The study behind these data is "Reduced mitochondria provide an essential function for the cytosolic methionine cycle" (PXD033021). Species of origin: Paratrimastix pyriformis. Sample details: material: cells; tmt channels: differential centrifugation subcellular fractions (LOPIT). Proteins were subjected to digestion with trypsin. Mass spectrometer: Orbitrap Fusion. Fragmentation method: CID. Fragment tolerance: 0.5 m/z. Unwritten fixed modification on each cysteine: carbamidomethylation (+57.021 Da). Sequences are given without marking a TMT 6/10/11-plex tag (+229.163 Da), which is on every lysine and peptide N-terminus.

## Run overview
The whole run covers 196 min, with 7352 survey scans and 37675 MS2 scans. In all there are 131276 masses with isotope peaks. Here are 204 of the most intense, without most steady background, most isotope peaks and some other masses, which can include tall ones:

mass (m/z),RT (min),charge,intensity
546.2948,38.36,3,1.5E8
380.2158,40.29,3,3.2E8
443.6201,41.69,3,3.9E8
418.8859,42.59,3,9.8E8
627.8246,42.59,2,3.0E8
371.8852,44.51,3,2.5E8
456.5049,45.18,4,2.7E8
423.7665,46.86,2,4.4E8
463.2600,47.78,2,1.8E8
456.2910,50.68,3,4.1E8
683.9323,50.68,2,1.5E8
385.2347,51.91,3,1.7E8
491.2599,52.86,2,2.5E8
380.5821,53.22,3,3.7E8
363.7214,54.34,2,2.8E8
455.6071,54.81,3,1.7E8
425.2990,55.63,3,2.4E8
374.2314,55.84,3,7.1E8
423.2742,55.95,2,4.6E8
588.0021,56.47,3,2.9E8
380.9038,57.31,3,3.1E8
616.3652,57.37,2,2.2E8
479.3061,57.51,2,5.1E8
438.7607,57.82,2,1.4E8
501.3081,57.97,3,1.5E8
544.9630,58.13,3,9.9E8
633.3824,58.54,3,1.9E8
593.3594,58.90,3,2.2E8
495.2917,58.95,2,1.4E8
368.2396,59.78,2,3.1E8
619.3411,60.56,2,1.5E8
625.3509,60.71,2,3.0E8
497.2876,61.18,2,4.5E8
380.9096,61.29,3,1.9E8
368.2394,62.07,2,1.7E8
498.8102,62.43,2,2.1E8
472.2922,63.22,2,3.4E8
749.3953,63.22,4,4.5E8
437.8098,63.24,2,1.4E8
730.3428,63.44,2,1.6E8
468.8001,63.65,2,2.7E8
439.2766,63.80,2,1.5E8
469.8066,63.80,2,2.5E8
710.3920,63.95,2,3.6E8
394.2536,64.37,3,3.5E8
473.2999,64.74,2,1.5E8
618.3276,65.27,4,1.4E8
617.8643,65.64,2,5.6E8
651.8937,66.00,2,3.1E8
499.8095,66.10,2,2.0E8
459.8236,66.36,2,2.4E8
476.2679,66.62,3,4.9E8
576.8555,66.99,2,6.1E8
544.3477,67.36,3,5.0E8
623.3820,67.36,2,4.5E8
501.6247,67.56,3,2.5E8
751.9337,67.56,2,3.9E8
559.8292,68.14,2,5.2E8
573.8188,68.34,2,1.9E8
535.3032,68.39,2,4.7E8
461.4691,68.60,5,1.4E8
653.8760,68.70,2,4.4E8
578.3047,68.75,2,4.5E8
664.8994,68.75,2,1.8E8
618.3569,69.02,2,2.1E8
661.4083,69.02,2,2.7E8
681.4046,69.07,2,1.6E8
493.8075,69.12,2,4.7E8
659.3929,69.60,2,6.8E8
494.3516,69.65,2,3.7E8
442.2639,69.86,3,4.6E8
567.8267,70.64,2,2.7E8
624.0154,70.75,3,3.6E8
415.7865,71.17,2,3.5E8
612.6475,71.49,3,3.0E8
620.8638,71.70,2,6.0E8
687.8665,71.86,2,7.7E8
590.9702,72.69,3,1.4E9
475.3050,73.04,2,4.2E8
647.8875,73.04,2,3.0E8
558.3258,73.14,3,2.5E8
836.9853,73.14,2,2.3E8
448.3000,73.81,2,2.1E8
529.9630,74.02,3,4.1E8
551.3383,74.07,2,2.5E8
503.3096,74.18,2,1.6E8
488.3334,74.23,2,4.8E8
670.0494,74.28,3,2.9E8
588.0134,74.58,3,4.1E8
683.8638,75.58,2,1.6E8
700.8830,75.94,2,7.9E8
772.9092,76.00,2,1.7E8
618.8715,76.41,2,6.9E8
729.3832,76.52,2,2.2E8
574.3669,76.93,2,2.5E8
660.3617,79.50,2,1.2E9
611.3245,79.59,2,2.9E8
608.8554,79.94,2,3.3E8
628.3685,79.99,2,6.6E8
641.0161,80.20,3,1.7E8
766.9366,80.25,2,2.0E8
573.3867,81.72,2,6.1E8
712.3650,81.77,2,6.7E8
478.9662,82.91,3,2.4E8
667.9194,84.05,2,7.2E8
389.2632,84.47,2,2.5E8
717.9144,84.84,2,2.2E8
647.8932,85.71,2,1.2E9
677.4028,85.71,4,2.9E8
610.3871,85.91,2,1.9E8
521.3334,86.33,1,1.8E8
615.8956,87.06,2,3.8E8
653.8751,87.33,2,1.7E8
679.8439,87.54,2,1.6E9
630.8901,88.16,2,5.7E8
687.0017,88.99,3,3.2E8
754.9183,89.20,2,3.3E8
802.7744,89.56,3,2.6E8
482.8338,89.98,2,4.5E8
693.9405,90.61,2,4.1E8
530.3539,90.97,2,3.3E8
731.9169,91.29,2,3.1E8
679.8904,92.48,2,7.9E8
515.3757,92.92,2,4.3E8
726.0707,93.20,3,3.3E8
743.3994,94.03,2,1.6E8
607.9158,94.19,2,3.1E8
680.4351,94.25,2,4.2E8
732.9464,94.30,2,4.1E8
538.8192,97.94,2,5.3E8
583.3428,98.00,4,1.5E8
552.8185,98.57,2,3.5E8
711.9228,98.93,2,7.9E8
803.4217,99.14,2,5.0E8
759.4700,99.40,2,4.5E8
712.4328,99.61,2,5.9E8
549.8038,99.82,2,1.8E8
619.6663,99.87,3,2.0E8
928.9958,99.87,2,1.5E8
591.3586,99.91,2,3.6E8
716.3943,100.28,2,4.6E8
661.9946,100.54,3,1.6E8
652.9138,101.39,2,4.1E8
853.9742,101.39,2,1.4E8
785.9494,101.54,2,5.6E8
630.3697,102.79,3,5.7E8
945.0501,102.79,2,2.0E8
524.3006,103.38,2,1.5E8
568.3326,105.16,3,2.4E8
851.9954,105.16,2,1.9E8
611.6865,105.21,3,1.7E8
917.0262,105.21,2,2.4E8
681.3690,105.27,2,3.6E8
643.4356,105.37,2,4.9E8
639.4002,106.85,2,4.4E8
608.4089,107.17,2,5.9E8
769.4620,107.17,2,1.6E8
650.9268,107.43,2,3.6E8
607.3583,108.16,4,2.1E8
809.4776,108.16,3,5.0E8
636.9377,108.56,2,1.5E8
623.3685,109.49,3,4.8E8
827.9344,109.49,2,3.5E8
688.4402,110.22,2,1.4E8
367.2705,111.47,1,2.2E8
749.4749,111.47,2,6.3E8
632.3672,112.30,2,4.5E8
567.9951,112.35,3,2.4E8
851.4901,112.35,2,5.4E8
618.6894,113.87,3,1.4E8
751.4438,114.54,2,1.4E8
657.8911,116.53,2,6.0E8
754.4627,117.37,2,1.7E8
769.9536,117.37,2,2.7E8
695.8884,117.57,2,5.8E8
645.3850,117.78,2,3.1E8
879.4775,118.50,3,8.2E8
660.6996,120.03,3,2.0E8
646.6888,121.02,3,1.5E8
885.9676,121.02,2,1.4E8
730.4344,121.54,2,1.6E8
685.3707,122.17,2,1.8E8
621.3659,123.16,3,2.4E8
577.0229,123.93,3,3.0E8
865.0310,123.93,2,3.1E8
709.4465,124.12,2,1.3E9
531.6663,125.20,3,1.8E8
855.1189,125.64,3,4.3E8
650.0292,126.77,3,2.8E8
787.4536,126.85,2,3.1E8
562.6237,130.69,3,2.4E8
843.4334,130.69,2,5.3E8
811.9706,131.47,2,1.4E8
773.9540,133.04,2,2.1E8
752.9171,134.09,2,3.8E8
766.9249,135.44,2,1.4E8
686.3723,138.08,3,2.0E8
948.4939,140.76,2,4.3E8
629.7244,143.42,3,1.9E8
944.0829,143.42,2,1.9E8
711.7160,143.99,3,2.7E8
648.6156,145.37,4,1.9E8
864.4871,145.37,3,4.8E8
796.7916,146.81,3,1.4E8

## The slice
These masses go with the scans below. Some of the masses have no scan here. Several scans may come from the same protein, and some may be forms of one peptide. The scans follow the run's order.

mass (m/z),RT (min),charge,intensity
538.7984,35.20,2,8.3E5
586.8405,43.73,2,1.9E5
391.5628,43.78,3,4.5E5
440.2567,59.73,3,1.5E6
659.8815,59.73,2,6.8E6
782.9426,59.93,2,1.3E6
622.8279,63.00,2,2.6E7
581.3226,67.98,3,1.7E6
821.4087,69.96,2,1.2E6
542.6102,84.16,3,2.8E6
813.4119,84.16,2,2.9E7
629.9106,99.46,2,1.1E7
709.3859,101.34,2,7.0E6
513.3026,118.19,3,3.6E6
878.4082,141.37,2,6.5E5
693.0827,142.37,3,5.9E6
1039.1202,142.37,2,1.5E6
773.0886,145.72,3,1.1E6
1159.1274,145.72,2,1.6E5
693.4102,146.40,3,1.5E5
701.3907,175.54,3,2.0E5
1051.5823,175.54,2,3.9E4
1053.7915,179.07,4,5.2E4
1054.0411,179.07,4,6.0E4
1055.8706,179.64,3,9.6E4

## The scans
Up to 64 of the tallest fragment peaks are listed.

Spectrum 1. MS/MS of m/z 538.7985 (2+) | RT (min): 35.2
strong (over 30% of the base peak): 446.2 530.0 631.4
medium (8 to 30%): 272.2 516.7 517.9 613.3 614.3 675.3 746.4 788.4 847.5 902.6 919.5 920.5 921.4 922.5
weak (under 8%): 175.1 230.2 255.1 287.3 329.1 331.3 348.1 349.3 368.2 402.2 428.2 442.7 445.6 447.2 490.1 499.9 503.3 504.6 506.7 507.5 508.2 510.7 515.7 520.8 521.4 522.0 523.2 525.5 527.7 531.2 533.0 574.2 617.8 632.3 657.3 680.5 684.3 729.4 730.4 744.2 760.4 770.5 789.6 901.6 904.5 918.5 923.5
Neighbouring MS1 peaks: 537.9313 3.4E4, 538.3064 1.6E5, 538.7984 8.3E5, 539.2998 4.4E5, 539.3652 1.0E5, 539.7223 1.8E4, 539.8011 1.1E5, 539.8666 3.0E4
Best hit: TDQTINR
How sure: 0.95
From: Clathrin heavy chain (PAPYR_10260, A0ABQ8U846)
Fragment ions: y1 = 175.1; y2-NH3 = 272.2; b1 = 331.3; y3 = 402.2; b2-H2O = 428.2; b2 = 446.2; b2 iso1 = 447.2; y4 = 503.3; precursor-H2O(2+) = 530.0; b3 = 574.2; y5-H2O = 613.3; y5-NH3 = 614.3; y5 = 631.4; y5 iso1 = 632.3; b4-H2O = 657.3; b4 = 675.3; y6-NH3 = 729.4; y6-NH3 iso1 = 730.4; y6 = 746.4; a5 = 760.4; b5-H2O = 770.5; b5 = 788.4; b5 iso1 = 789.6; b6 = 902.6

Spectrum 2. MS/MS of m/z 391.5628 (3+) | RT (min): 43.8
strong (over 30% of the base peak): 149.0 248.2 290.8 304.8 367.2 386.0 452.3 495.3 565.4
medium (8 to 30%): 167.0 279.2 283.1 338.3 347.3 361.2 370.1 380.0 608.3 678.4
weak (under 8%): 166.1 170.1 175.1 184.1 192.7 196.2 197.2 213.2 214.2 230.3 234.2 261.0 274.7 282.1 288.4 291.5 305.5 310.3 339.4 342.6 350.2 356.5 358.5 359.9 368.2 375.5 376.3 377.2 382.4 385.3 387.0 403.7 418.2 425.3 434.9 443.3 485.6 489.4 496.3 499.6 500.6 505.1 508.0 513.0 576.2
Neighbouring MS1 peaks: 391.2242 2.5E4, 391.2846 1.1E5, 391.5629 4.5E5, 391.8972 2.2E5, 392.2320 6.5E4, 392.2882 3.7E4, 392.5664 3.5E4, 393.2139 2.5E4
Best hit: HQIINYR
How sure: 0.99
From: Clathrin heavy chain (PAPYR_10260, A0ABQ8U846)
Fragment ions: y1 = 175.1; b2(2+) = 248.2; y4(2+) = 283.1; b3(2+) = 304.8; y2 = 338.3; b4(2+) = 361.2; b1 = 367.2; b1 iso1 = 368.2; precursor-H2O(3+) = 386.0; y3 = 452.3; b2 = 495.3; b2 iso1 = 496.3; y4 = 565.4; b3 = 608.3; y5 = 678.4

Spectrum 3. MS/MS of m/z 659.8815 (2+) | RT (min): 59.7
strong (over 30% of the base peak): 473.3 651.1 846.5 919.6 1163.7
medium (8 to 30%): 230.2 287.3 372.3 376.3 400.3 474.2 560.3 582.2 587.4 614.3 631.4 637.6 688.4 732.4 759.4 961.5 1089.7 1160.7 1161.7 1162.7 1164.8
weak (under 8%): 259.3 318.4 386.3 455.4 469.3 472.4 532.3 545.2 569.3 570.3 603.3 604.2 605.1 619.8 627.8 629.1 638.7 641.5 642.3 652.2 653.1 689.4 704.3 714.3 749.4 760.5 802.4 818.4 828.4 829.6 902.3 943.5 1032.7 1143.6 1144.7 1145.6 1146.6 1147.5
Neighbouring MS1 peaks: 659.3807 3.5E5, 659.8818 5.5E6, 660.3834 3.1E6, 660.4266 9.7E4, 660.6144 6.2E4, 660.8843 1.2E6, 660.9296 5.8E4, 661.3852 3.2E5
Best hit: GLCATNPK
How sure: 0.99
From: Clathrin heavy chain (PAPYR_10260, A0ABQ8U846)
Fragment ions: a1 = 259.3; b1 = 287.3; a2 = 372.3; y1 = 376.3; b2 = 400.3; y2-H2O = 455.4; y2 = 473.3; y2 iso1 = 474.2; a3 = 532.3; b3 = 560.3; y3-H2O = 569.3; y3-NH3 = 570.3; y3 = 587.4; a4 = 603.3; b4 = 631.4; precursor-H2O(2+) = 651.1; y4 = 688.4; y4 iso1 = 689.4; a5 = 704.3; b5-H2O = 714.3; b5 = 732.4; y5 = 759.4; y5 iso1 = 760.5; a6 = 818.4; b6-H2O = 828.4; b6 = 846.5; y6 = 919.6; b7 = 943.5; y7 = 1032.7

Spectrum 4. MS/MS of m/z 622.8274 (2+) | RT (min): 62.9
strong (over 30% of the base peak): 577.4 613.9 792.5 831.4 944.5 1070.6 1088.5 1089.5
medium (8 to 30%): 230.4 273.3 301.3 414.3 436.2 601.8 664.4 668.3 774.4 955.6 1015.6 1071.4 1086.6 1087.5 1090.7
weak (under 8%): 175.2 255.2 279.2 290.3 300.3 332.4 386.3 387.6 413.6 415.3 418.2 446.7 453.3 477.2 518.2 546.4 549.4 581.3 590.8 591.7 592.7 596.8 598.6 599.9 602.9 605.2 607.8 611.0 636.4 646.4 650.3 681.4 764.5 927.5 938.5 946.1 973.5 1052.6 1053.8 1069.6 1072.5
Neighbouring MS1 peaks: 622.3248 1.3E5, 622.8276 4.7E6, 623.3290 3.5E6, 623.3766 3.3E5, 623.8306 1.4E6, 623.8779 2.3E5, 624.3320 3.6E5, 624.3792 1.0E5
Best hit: ALYSQYDR
How sure: 0.99
From: Clathrin heavy chain (PAPYR_10260, A0ABQ8U846)
Fragment ions: y1 = 175.2; a1 = 273.3; y2 = 290.3; b1 = 301.3; a2 = 386.3; b2 = 414.3; b2 iso1 = 415.3; y3-NH3 = 436.2; y3 = 453.3; a3 = 549.4; b3 = 577.4; y4 = 581.3; precursor-H2O(2+) = 613.9; a4 = 636.4; b4-H2O = 646.4; b4 = 664.4; y5 = 668.3; a5 = 764.5; b5-H2O = 774.4; b5 = 792.5; y6 = 831.4; y7-NH3 = 927.5; b6-NH3 = 938.5; y7 = 944.5; b6 = 955.6; b7-H2O = 1052.6; b7 = 1070.6; b7 iso1 = 1071.4

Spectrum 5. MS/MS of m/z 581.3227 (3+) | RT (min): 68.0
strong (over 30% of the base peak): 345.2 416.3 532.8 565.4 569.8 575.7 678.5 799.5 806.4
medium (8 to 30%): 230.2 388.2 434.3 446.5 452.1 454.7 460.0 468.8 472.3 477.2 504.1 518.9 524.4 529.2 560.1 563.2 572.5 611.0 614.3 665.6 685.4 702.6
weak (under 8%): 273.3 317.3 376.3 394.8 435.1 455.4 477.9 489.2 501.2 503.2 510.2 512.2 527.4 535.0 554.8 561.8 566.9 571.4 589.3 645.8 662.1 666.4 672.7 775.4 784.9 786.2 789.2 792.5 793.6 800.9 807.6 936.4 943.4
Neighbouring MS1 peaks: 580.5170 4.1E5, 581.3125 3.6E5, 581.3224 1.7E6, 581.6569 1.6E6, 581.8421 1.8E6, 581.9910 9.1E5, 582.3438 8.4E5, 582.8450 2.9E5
Against scan 2, the neutral mass is about 569.28 Da heavier. Shared peaks include that scan's y3, y4 and y5. Shifted by that mass, divided by the ion's charge: that scan's b2(2+) to 532.8 (b8(2+) here), b3(2+) to 589.3 (b9(2+) here), b4(2+) to 645.8 (b10(2+) here).
Best hit: SPSLANHQIINYR
How sure: 0.99
From: Clathrin heavy chain (PAPYR_10260, A0ABQ8U846)
Fragment ions: b1 = 317.3; y3-H2O = 434.3; y3 = 452.1; b7-H2O(2+) = 460.0; b7(2+) = 468.8; y7(2+) = 472.3; b3 = 501.2; y8(2+) = 529.2; b8(2+) = 532.8; y4 = 565.4; precursor-H2O(3+) = 575.7; b9(2+) = 589.3; b4 = 614.3; b10(2+) = 645.8; y5 = 678.5; b5 = 685.4; b6 = 799.5; y6 = 806.4; y6 iso1 = 807.6; y7 = 943.4

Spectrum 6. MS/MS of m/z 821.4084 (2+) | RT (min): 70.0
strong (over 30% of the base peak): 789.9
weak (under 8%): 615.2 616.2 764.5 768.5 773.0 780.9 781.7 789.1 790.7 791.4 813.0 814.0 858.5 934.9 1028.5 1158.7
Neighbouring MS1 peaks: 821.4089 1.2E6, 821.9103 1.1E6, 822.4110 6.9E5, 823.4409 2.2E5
Best hit: SANIAENVEYM(+15.99)R
How sure: 0.60
From: Clathrin heavy chain (PAPYR_10260, A0ABQ8U846), if the peptide is right
Fragment ions: b8 = 1028.5

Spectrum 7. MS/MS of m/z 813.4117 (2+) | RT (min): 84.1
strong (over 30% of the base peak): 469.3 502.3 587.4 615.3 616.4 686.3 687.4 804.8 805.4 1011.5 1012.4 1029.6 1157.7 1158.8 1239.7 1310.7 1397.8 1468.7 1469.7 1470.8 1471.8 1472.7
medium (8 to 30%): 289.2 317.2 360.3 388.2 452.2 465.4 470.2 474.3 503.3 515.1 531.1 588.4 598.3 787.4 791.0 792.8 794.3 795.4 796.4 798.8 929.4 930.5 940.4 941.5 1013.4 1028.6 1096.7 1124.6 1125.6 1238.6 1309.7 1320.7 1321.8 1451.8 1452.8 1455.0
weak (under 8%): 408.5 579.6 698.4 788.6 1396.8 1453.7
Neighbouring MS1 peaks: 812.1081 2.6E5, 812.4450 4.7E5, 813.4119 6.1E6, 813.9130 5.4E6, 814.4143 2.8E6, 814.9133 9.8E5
Best hit: SANIAENVEYMR
How sure: 0.99
From: Clathrin heavy chain (PAPYR_10260, A0ABQ8U846)
Fragment ions: a1 or y2-NH3 = 289.2; b1 = 317.2; a2 = 360.3; b2 = 388.2; y3-NH3 = 452.2; y3 = 469.3; y3 iso1 = 470.2; a3 = 474.3; b3 = 502.3; b3 iso1 = 503.3; a4 = 587.4; y4 or b4-NH3 = 598.3; b4 = 615.3; b4 iso1 = 616.4; b5 = 686.3; y6-NH3 = 794.3; precursor-H2O(2+) = 804.8; b7 = 929.4; y7 = 940.4; y8 = 1011.5; b8 = 1028.6; y9 = 1124.6; b9 = 1157.7; y10 = 1238.6; y11 = 1309.7; b10 = 1320.7; b11 = 1451.8

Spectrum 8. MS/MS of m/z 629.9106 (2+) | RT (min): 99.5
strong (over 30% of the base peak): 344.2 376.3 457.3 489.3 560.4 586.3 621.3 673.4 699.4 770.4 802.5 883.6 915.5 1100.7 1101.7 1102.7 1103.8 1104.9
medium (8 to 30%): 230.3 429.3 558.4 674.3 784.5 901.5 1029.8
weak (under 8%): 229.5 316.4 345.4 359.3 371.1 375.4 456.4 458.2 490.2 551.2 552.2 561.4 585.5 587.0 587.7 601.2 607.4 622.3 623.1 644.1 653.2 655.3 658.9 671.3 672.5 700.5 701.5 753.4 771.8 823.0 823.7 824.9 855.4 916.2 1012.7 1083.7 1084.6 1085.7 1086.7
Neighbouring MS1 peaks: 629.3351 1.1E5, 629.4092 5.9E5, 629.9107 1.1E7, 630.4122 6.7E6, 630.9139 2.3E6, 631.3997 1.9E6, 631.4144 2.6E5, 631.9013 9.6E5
Best hit: NLELAIK
How sure: 0.99
From: Clathrin heavy chain (PAPYR_10260, A0ABQ8U846)
Fragment ions: b1 = 344.2; y1-NH3 = 359.3; y1 = 376.3; a2 = 429.3; b2 = 457.3; b2 iso1 = 458.2; y2 = 489.3; y2 iso1 = 490.2; a3 = 558.4; y3 = 560.4; y3 iso1 = 561.4; b3 = 586.3; y4 = 673.4; y4 iso1 = 674.3; b4 = 699.4; b4 iso1 = 700.5; b5-NH3 = 753.4; b5 = 770.4; y5-H2O = 784.5; y5 = 802.5; b6 = 883.6; y6 = 915.5

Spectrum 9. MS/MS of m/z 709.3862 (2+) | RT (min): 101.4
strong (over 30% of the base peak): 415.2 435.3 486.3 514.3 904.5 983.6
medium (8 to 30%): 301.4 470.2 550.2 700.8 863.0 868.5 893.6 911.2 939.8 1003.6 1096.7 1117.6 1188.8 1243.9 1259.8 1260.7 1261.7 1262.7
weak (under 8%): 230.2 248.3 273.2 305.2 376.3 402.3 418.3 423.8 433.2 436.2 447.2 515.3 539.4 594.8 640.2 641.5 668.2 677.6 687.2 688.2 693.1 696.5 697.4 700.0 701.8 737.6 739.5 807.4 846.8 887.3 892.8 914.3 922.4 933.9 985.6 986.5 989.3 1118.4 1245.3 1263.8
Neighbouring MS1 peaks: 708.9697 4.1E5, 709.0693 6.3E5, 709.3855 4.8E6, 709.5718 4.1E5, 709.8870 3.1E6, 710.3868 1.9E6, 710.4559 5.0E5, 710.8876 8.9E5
Best hit: ANVPGAEDLFR
How sure: 0.99
From: Clathrin heavy chain (PAPYR_10260, A0ABQ8U846)
Fragment ions: a1 = 273.2; b1 = 301.4; y2-NH3 = 305.2; b2 = 415.2; y3-NH3 = 418.3; y3 = 435.3; y3 iso1 = 436.2; a3 = 486.3; b3 = 514.3; b3 iso1 = 515.3; y4 = 550.2; precursor-H2O(2+) = 700.8; b6 = 739.5; y7 = 807.4; b7 = 868.5; y8 = 904.5; b8 = 983.6; y9-H2O = 985.6; y9 = 1003.6; b9 = 1096.7; y10 = 1117.6; y10 iso1 = 1118.4; b10 = 1243.9

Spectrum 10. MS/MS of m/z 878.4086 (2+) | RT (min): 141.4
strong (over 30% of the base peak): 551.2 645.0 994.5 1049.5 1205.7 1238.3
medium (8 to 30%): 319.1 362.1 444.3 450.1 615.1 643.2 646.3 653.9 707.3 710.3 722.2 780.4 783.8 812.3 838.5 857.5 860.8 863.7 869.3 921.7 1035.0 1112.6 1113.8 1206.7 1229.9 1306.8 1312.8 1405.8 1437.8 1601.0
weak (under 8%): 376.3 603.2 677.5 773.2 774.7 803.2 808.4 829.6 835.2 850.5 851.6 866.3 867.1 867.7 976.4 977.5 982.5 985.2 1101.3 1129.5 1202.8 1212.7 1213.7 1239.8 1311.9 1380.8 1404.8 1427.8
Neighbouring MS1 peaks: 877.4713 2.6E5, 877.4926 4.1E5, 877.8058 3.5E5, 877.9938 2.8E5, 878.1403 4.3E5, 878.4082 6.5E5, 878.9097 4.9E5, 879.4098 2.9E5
Best hit: TWCMLQGVTMEGN
How sure: 0.99
From: Clathrin heavy chain (PAPYR_10260, A0ABQ8U846)
Fragment ions: y3 = 319.1; y4 = 450.1; y5 = 551.2; b3 = 677.5; y7 = 707.3; a4 = 780.4; b4 = 808.4; precursor-H2O(2+) = 869.3; b5 = 921.7; b6 = 1049.5; b8 = 1205.7; b8 iso1 = 1206.7; y11 = 1239.8; b9 = 1306.8; b10 = 1437.8

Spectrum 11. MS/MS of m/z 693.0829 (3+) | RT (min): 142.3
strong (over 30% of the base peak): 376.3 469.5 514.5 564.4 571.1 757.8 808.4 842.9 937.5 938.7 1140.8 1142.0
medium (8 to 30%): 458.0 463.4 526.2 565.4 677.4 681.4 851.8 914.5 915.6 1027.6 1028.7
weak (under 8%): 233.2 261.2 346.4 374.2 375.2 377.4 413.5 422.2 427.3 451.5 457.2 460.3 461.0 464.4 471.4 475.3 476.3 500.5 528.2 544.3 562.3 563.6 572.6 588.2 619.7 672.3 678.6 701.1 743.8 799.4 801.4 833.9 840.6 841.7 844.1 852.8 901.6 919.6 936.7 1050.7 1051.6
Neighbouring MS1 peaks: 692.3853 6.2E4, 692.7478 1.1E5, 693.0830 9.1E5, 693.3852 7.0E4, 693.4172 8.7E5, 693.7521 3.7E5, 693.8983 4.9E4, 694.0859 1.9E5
Best hit: LQVDSAAIIPYITSK
How sure: 0.99
From: Clathrin heavy chain (PAPYR_10260, A0ABQ8U846)
Fragment ions: y1 = 376.3; y1 iso1 = 377.4; b7(2+) = 458.0; y2 = 463.4; y2 iso1 = 464.4; y6(2+) = 469.5; b8(2+) = 514.5; y7(2+) = 526.2; y3 = 564.4; y3 iso1 = 565.4; b9(2+) = 571.1; y4 = 677.4; y4 iso1 = 678.6; b11(2+) = 701.1; b12(2+) = 757.8; b13(2+) = 808.4; y5 = 840.6; b14(2+) = 851.8; b7 = 914.5; b7 iso1 = 915.6; y6 = 937.5; b8 = 1027.6; y7 = 1050.7; y7 iso1 = 1051.6; b9 = 1140.8

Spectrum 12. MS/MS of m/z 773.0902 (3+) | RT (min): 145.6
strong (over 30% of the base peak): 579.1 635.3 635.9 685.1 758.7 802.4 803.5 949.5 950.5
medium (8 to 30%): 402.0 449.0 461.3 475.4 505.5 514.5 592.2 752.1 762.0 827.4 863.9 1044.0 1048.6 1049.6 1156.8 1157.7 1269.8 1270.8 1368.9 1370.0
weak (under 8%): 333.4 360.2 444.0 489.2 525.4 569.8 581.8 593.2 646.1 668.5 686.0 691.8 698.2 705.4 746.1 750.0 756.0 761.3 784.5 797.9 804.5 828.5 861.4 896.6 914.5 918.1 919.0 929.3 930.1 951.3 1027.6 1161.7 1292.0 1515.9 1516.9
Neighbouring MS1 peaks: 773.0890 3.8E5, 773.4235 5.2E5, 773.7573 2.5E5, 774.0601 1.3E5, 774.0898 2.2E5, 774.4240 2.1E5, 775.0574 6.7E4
Best hit: LNQLESLELVM(+15.99)PIMQTGR
How sure: 0.99
From: Clathrin heavy chain (PAPYR_10260, A0ABQ8U846)
Fragment ions: y3 = 333.4; y7(2+) = 402.0; y4 = 461.3; y8(2+) = 475.4; b7(2+) = 514.5; b8(2+) = 579.1; y5 = 592.2; y5 iso1 = 593.2; b9(2+) = 635.3; y11(2+) = 646.1; b10(2+) = 685.1; y6 = 705.4; y13(2+) = 746.1; b11(2+) = 758.7; y7-H2O = 784.5; y7 = 802.4; y7 iso1 = 803.5; b5 = 827.4; b5 iso1 = 828.5; b13(2+) = 863.9; b6-H2O = 896.6; b6 = 914.5; y8 = 949.5; y8 iso1 = 950.5; b7 = 1027.6; b16(2+) = 1044.0; y9 = 1048.6; y9 iso1 = 1049.6; b8 = 1156.8; b8 iso1 = 1157.7; y10 = 1161.7; b9 = 1269.8; b10 = 1368.9; b10 iso1 = 1370.0; b11 = 1515.9

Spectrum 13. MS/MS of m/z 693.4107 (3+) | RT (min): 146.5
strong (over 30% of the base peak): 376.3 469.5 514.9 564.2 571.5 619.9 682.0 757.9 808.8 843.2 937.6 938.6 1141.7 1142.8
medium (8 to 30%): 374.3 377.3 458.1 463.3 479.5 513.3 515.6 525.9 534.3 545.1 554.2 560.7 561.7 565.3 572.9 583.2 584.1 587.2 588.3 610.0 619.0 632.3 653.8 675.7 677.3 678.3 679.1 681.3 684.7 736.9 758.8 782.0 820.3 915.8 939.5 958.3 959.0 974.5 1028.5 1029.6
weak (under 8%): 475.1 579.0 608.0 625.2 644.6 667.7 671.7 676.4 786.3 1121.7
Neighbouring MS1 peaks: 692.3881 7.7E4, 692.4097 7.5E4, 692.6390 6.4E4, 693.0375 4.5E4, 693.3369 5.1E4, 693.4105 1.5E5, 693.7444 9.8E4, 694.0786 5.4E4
Compared with scan 11, the neutral mass is about 0.98 Da heavier. Recurring here: scan 11's b13(2+), y1, y2, y3, y4, y6, y6(2+) and y7(2+).
Best hit: LQ(+0.98)VDSAAIIPYITSK
How sure: 0.65
From: Clathrin heavy chain (PAPYR_10260, A0ABQ8U846), if the peptide is right
Fragment ions: y1 = 376.3; y1 iso1 = 377.3; y2 = 463.3; y6(2+) = 469.5; b8(2+) = 514.9; y7(2+) = 525.9; y3 = 564.2; y3 iso1 = 565.3; b3 or b9(2+) = 571.5; b10(2+) = 619.9; y10-H2O(2+) = 644.6; y10(2+) = 653.8; y4 = 677.3; y4 iso1 = 678.3; b12(2+) = 757.9; b13(2+) = 808.8; b14-H2O(2+) = 843.2; y6 = 937.6; b8 = 1028.5; b8 iso1 = 1029.6; b9 = 1141.7; b9 iso1 = 1142.8

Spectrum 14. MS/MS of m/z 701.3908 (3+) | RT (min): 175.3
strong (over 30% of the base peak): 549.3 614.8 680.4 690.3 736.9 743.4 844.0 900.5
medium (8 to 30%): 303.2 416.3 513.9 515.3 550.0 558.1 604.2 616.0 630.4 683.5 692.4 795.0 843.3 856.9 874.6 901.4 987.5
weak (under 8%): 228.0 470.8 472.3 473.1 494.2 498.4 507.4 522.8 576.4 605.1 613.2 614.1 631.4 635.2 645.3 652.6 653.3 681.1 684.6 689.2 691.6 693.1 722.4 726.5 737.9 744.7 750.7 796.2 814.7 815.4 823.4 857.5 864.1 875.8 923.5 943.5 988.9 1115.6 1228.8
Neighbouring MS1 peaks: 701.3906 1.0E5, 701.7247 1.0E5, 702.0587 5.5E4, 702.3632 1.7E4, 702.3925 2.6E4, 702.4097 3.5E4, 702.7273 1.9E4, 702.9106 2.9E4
Best hit: NM(+15.99)IPELTALMIDVLQR
How sure: 0.99
From: Clathrin heavy chain (PAPYR_10260, A0ABQ8U846)
Fragment ions: y2 = 303.2; y3 = 416.3; y4-NH3 = 498.4; y4 = 515.3; b8-H2O(2+) = 549.3; b8(2+) = 558.1; a3 = 576.4; b9(2+) = 614.8; y5 = 630.4; y5 iso1 = 631.4; b10(2+) = 680.4; y12-H2O(2+) = 692.4; y6-NH3 = 726.5; b11(2+) = 736.9; y6 = 743.4; b13(2+) = 844.0; y7-NH3 = 857.5; y7 = 874.6; y7 iso1 = 875.8; b14(2+) = 900.5; b6 = 943.5; y8 = 987.5; b8 = 1115.6; b9 = 1228.8

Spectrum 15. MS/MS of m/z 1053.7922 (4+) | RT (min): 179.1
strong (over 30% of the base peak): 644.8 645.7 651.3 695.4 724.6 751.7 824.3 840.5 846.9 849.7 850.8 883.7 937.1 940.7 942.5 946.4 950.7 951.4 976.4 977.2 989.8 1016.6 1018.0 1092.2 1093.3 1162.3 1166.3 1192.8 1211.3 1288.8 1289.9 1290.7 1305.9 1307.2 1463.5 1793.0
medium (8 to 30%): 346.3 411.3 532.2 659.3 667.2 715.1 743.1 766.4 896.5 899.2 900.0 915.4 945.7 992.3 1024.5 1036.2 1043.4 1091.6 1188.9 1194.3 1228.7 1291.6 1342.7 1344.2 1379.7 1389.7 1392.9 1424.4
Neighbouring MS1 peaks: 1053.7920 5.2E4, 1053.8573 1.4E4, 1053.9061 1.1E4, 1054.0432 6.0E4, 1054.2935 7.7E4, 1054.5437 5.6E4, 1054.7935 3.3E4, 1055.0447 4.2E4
Best hit: CIVNTNM(+15.99)INPEFLVQYFGQPVLTPPQGLECMK
How sure: 0.90
From: Clathrin heavy chain (PAPYR_10260, A0ABQ8U846)
Fragment ions: y3 = 667.2; y10(2+) = 695.4; b11(2+) = 766.4; b13(2+) = 896.5; y15(2+) = 942.5; b16(2+) = 1091.6; y19(2+) = 1211.3; y9 = 1288.8; y9 iso1 = 1289.9; b9 or b20(2+) = 1305.9; y10 = 1389.7

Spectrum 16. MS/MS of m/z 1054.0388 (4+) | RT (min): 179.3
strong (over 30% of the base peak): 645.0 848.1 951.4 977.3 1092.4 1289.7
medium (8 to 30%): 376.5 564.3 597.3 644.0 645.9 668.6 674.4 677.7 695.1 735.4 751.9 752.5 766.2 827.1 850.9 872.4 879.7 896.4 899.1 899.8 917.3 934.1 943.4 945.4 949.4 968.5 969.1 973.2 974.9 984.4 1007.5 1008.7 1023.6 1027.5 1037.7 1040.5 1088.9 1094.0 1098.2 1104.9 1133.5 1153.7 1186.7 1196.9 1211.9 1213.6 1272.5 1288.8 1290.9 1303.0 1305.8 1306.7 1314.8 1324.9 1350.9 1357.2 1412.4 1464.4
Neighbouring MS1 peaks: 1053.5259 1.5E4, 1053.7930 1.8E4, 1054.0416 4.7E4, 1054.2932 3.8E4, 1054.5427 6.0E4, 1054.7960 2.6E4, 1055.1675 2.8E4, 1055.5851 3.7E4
Best hit: CIVNTNM(+15.99)INPEFLVQYFGQPVLTPPQ(+0.98)GLECMK
How sure: 0.15
Other candidates: CIVNTNM(+15.99)INPEFLVQYFGQ(+0.98)PVLTPPQGLECMK - 0.15; CIVNTNM(+15.99)INPEFLVQ(+0.98)YFGQPVLTPPQGLECMK - 0.15
The peaks do not settle the modification site.
From: Clathrin heavy chain (PAPYR_10260, A0ABQ8U846), if the peptide is right
Fragment ions under the best match: y1 = 376.5; y11(2+) = 752.5; y6-NH3 = 949.4; y17(2+) = 1098.2; y19(2+) = 1211.9; y9 = 1289.7; y9 iso1 = 1290.9; b22(2+) = 1412.4

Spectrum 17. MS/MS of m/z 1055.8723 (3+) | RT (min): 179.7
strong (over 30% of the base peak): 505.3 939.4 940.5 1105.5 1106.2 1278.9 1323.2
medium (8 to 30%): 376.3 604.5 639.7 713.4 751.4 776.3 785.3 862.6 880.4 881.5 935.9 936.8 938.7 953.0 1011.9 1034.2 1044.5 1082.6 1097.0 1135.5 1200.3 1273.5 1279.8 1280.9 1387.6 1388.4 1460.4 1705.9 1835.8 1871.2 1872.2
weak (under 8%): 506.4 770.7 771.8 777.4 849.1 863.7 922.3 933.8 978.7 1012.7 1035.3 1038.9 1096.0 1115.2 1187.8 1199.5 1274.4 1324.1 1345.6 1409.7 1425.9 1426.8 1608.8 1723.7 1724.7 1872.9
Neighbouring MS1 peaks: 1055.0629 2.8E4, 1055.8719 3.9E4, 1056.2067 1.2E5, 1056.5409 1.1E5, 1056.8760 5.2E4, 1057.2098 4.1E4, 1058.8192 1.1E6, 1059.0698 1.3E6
Best hit: NGDIFYPPEFAQDFPVAM(+15.99)EFVEK isolated at M+1
How sure: 0.80
Other candidates: NGDIFYP(+15.99)PEFAQDFPVAMEFVEK isolated at M+1 - 0.05
The peaks do not settle the modification site.
From: Clathrin heavy chain (PAPYR_10260, A0ABQ8U846)
Fragment ions under the best match: y1 = 376.3; y2 = 505.3; y2 iso1 = 506.4; y3 = 604.5; y4 = 751.4; b5 = 776.3; b5 iso1 = 777.4; b13(2+) = 862.6; y5 = 880.4; b14(2+) = 935.9; b6 = 939.4; b16(2+) = 1034.2; a8 or y17-NH3(2+) = 1105.5; b10 = 1409.7; b12 = 1608.8; b13 = 1723.7; b13 iso1 = 1724.7

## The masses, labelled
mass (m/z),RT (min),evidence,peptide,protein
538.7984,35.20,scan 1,TDQTINR,Clathrin heavy chain (A0ABQ8U846)
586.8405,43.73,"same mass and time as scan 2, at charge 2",HQIINYR,Clathrin heavy chain (A0ABQ8U846)
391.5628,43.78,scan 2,HQIINYR,Clathrin heavy chain (A0ABQ8U846)
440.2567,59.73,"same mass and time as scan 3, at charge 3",GLCATNPK,Clathrin heavy chain (A0ABQ8U846)
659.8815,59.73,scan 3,GLCATNPK,Clathrin heavy chain (A0ABQ8U846)
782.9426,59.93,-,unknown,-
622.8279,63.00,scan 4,ALYSQYDR,Clathrin heavy chain (A0ABQ8U846)
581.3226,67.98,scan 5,SPSLANHQIINYR,Clathrin heavy chain (A0ABQ8U846)
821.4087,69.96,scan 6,SANIAENVEYM(+15.99)R (uncertain),"Clathrin heavy chain (A0ABQ8U846), if the peptide is right"
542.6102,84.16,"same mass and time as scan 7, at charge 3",SANIAENVEYMR,Clathrin heavy chain (A0ABQ8U846)
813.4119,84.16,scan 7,SANIAENVEYMR,Clathrin heavy chain (A0ABQ8U846)
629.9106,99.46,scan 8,NLELAIK,Clathrin heavy chain (A0ABQ8U846)
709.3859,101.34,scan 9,ANVPGAEDLFR,Clathrin heavy chain (A0ABQ8U846)
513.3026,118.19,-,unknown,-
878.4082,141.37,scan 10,TWCMLQGVTMEGN,Clathrin heavy chain (A0ABQ8U846)
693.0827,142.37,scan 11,LQVDSAAIIPYITSK,Clathrin heavy chain (A0ABQ8U846)
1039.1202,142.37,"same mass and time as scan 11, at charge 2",LQVDSAAIIPYITSK,Clathrin heavy chain (A0ABQ8U846)
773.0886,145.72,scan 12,LNQLESLELVM(+15.99)PIMQTGR,Clathrin heavy chain (A0ABQ8U846)
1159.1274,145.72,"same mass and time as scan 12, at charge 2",LNQLESLELVM(+15.99)PIMQTGR,Clathrin heavy chain (A0ABQ8U846)
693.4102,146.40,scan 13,LQ(+0.98)VDSAAIIPYITSK (uncertain),"Clathrin heavy chain (A0ABQ8U846), if the peptide is right"
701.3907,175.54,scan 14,NM(+15.99)IPELTALMIDVLQR,Clathrin heavy chain (A0ABQ8U846)
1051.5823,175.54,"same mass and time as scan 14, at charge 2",NM(+15.99)IPELTALMIDVLQR,Clathrin heavy chain (A0ABQ8U846)
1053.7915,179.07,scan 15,CIVNTNM(+15.99)INPEFLVQYFGQPVLTPPQGLECMK,Clathrin heavy chain (A0ABQ8U846)
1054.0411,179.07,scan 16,CIVNTNM(+15.99)INPEFLVQYFGQPVLTPPQ(+0.98)GLECMK (only a guess),"Clathrin heavy chain (A0ABQ8U846), if the peptide is right"
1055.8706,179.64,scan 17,NGDIFYPPEFAQDFPVAM(+15.99)EFVEK isolated at M+1 (site uncertain),Clathrin heavy chain (A0ABQ8U846)

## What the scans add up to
- Scans 1, 2, 3, 4, 5, 7, 8, 9, 10, 11, 12, 14, 15 and 17: 14 peptides of Clathrin heavy chain (PAPYR_10260, A0ABQ8U846). These scans cover residues 101-112, 145-157, 163-175, 239-261, 318-332, 335-341, 346-356, 385-391, 418-435, 511-518, 549-564, 595-602 and 631-662 of its 1696 residues. Scans 6, 13 and 16 may belong here too.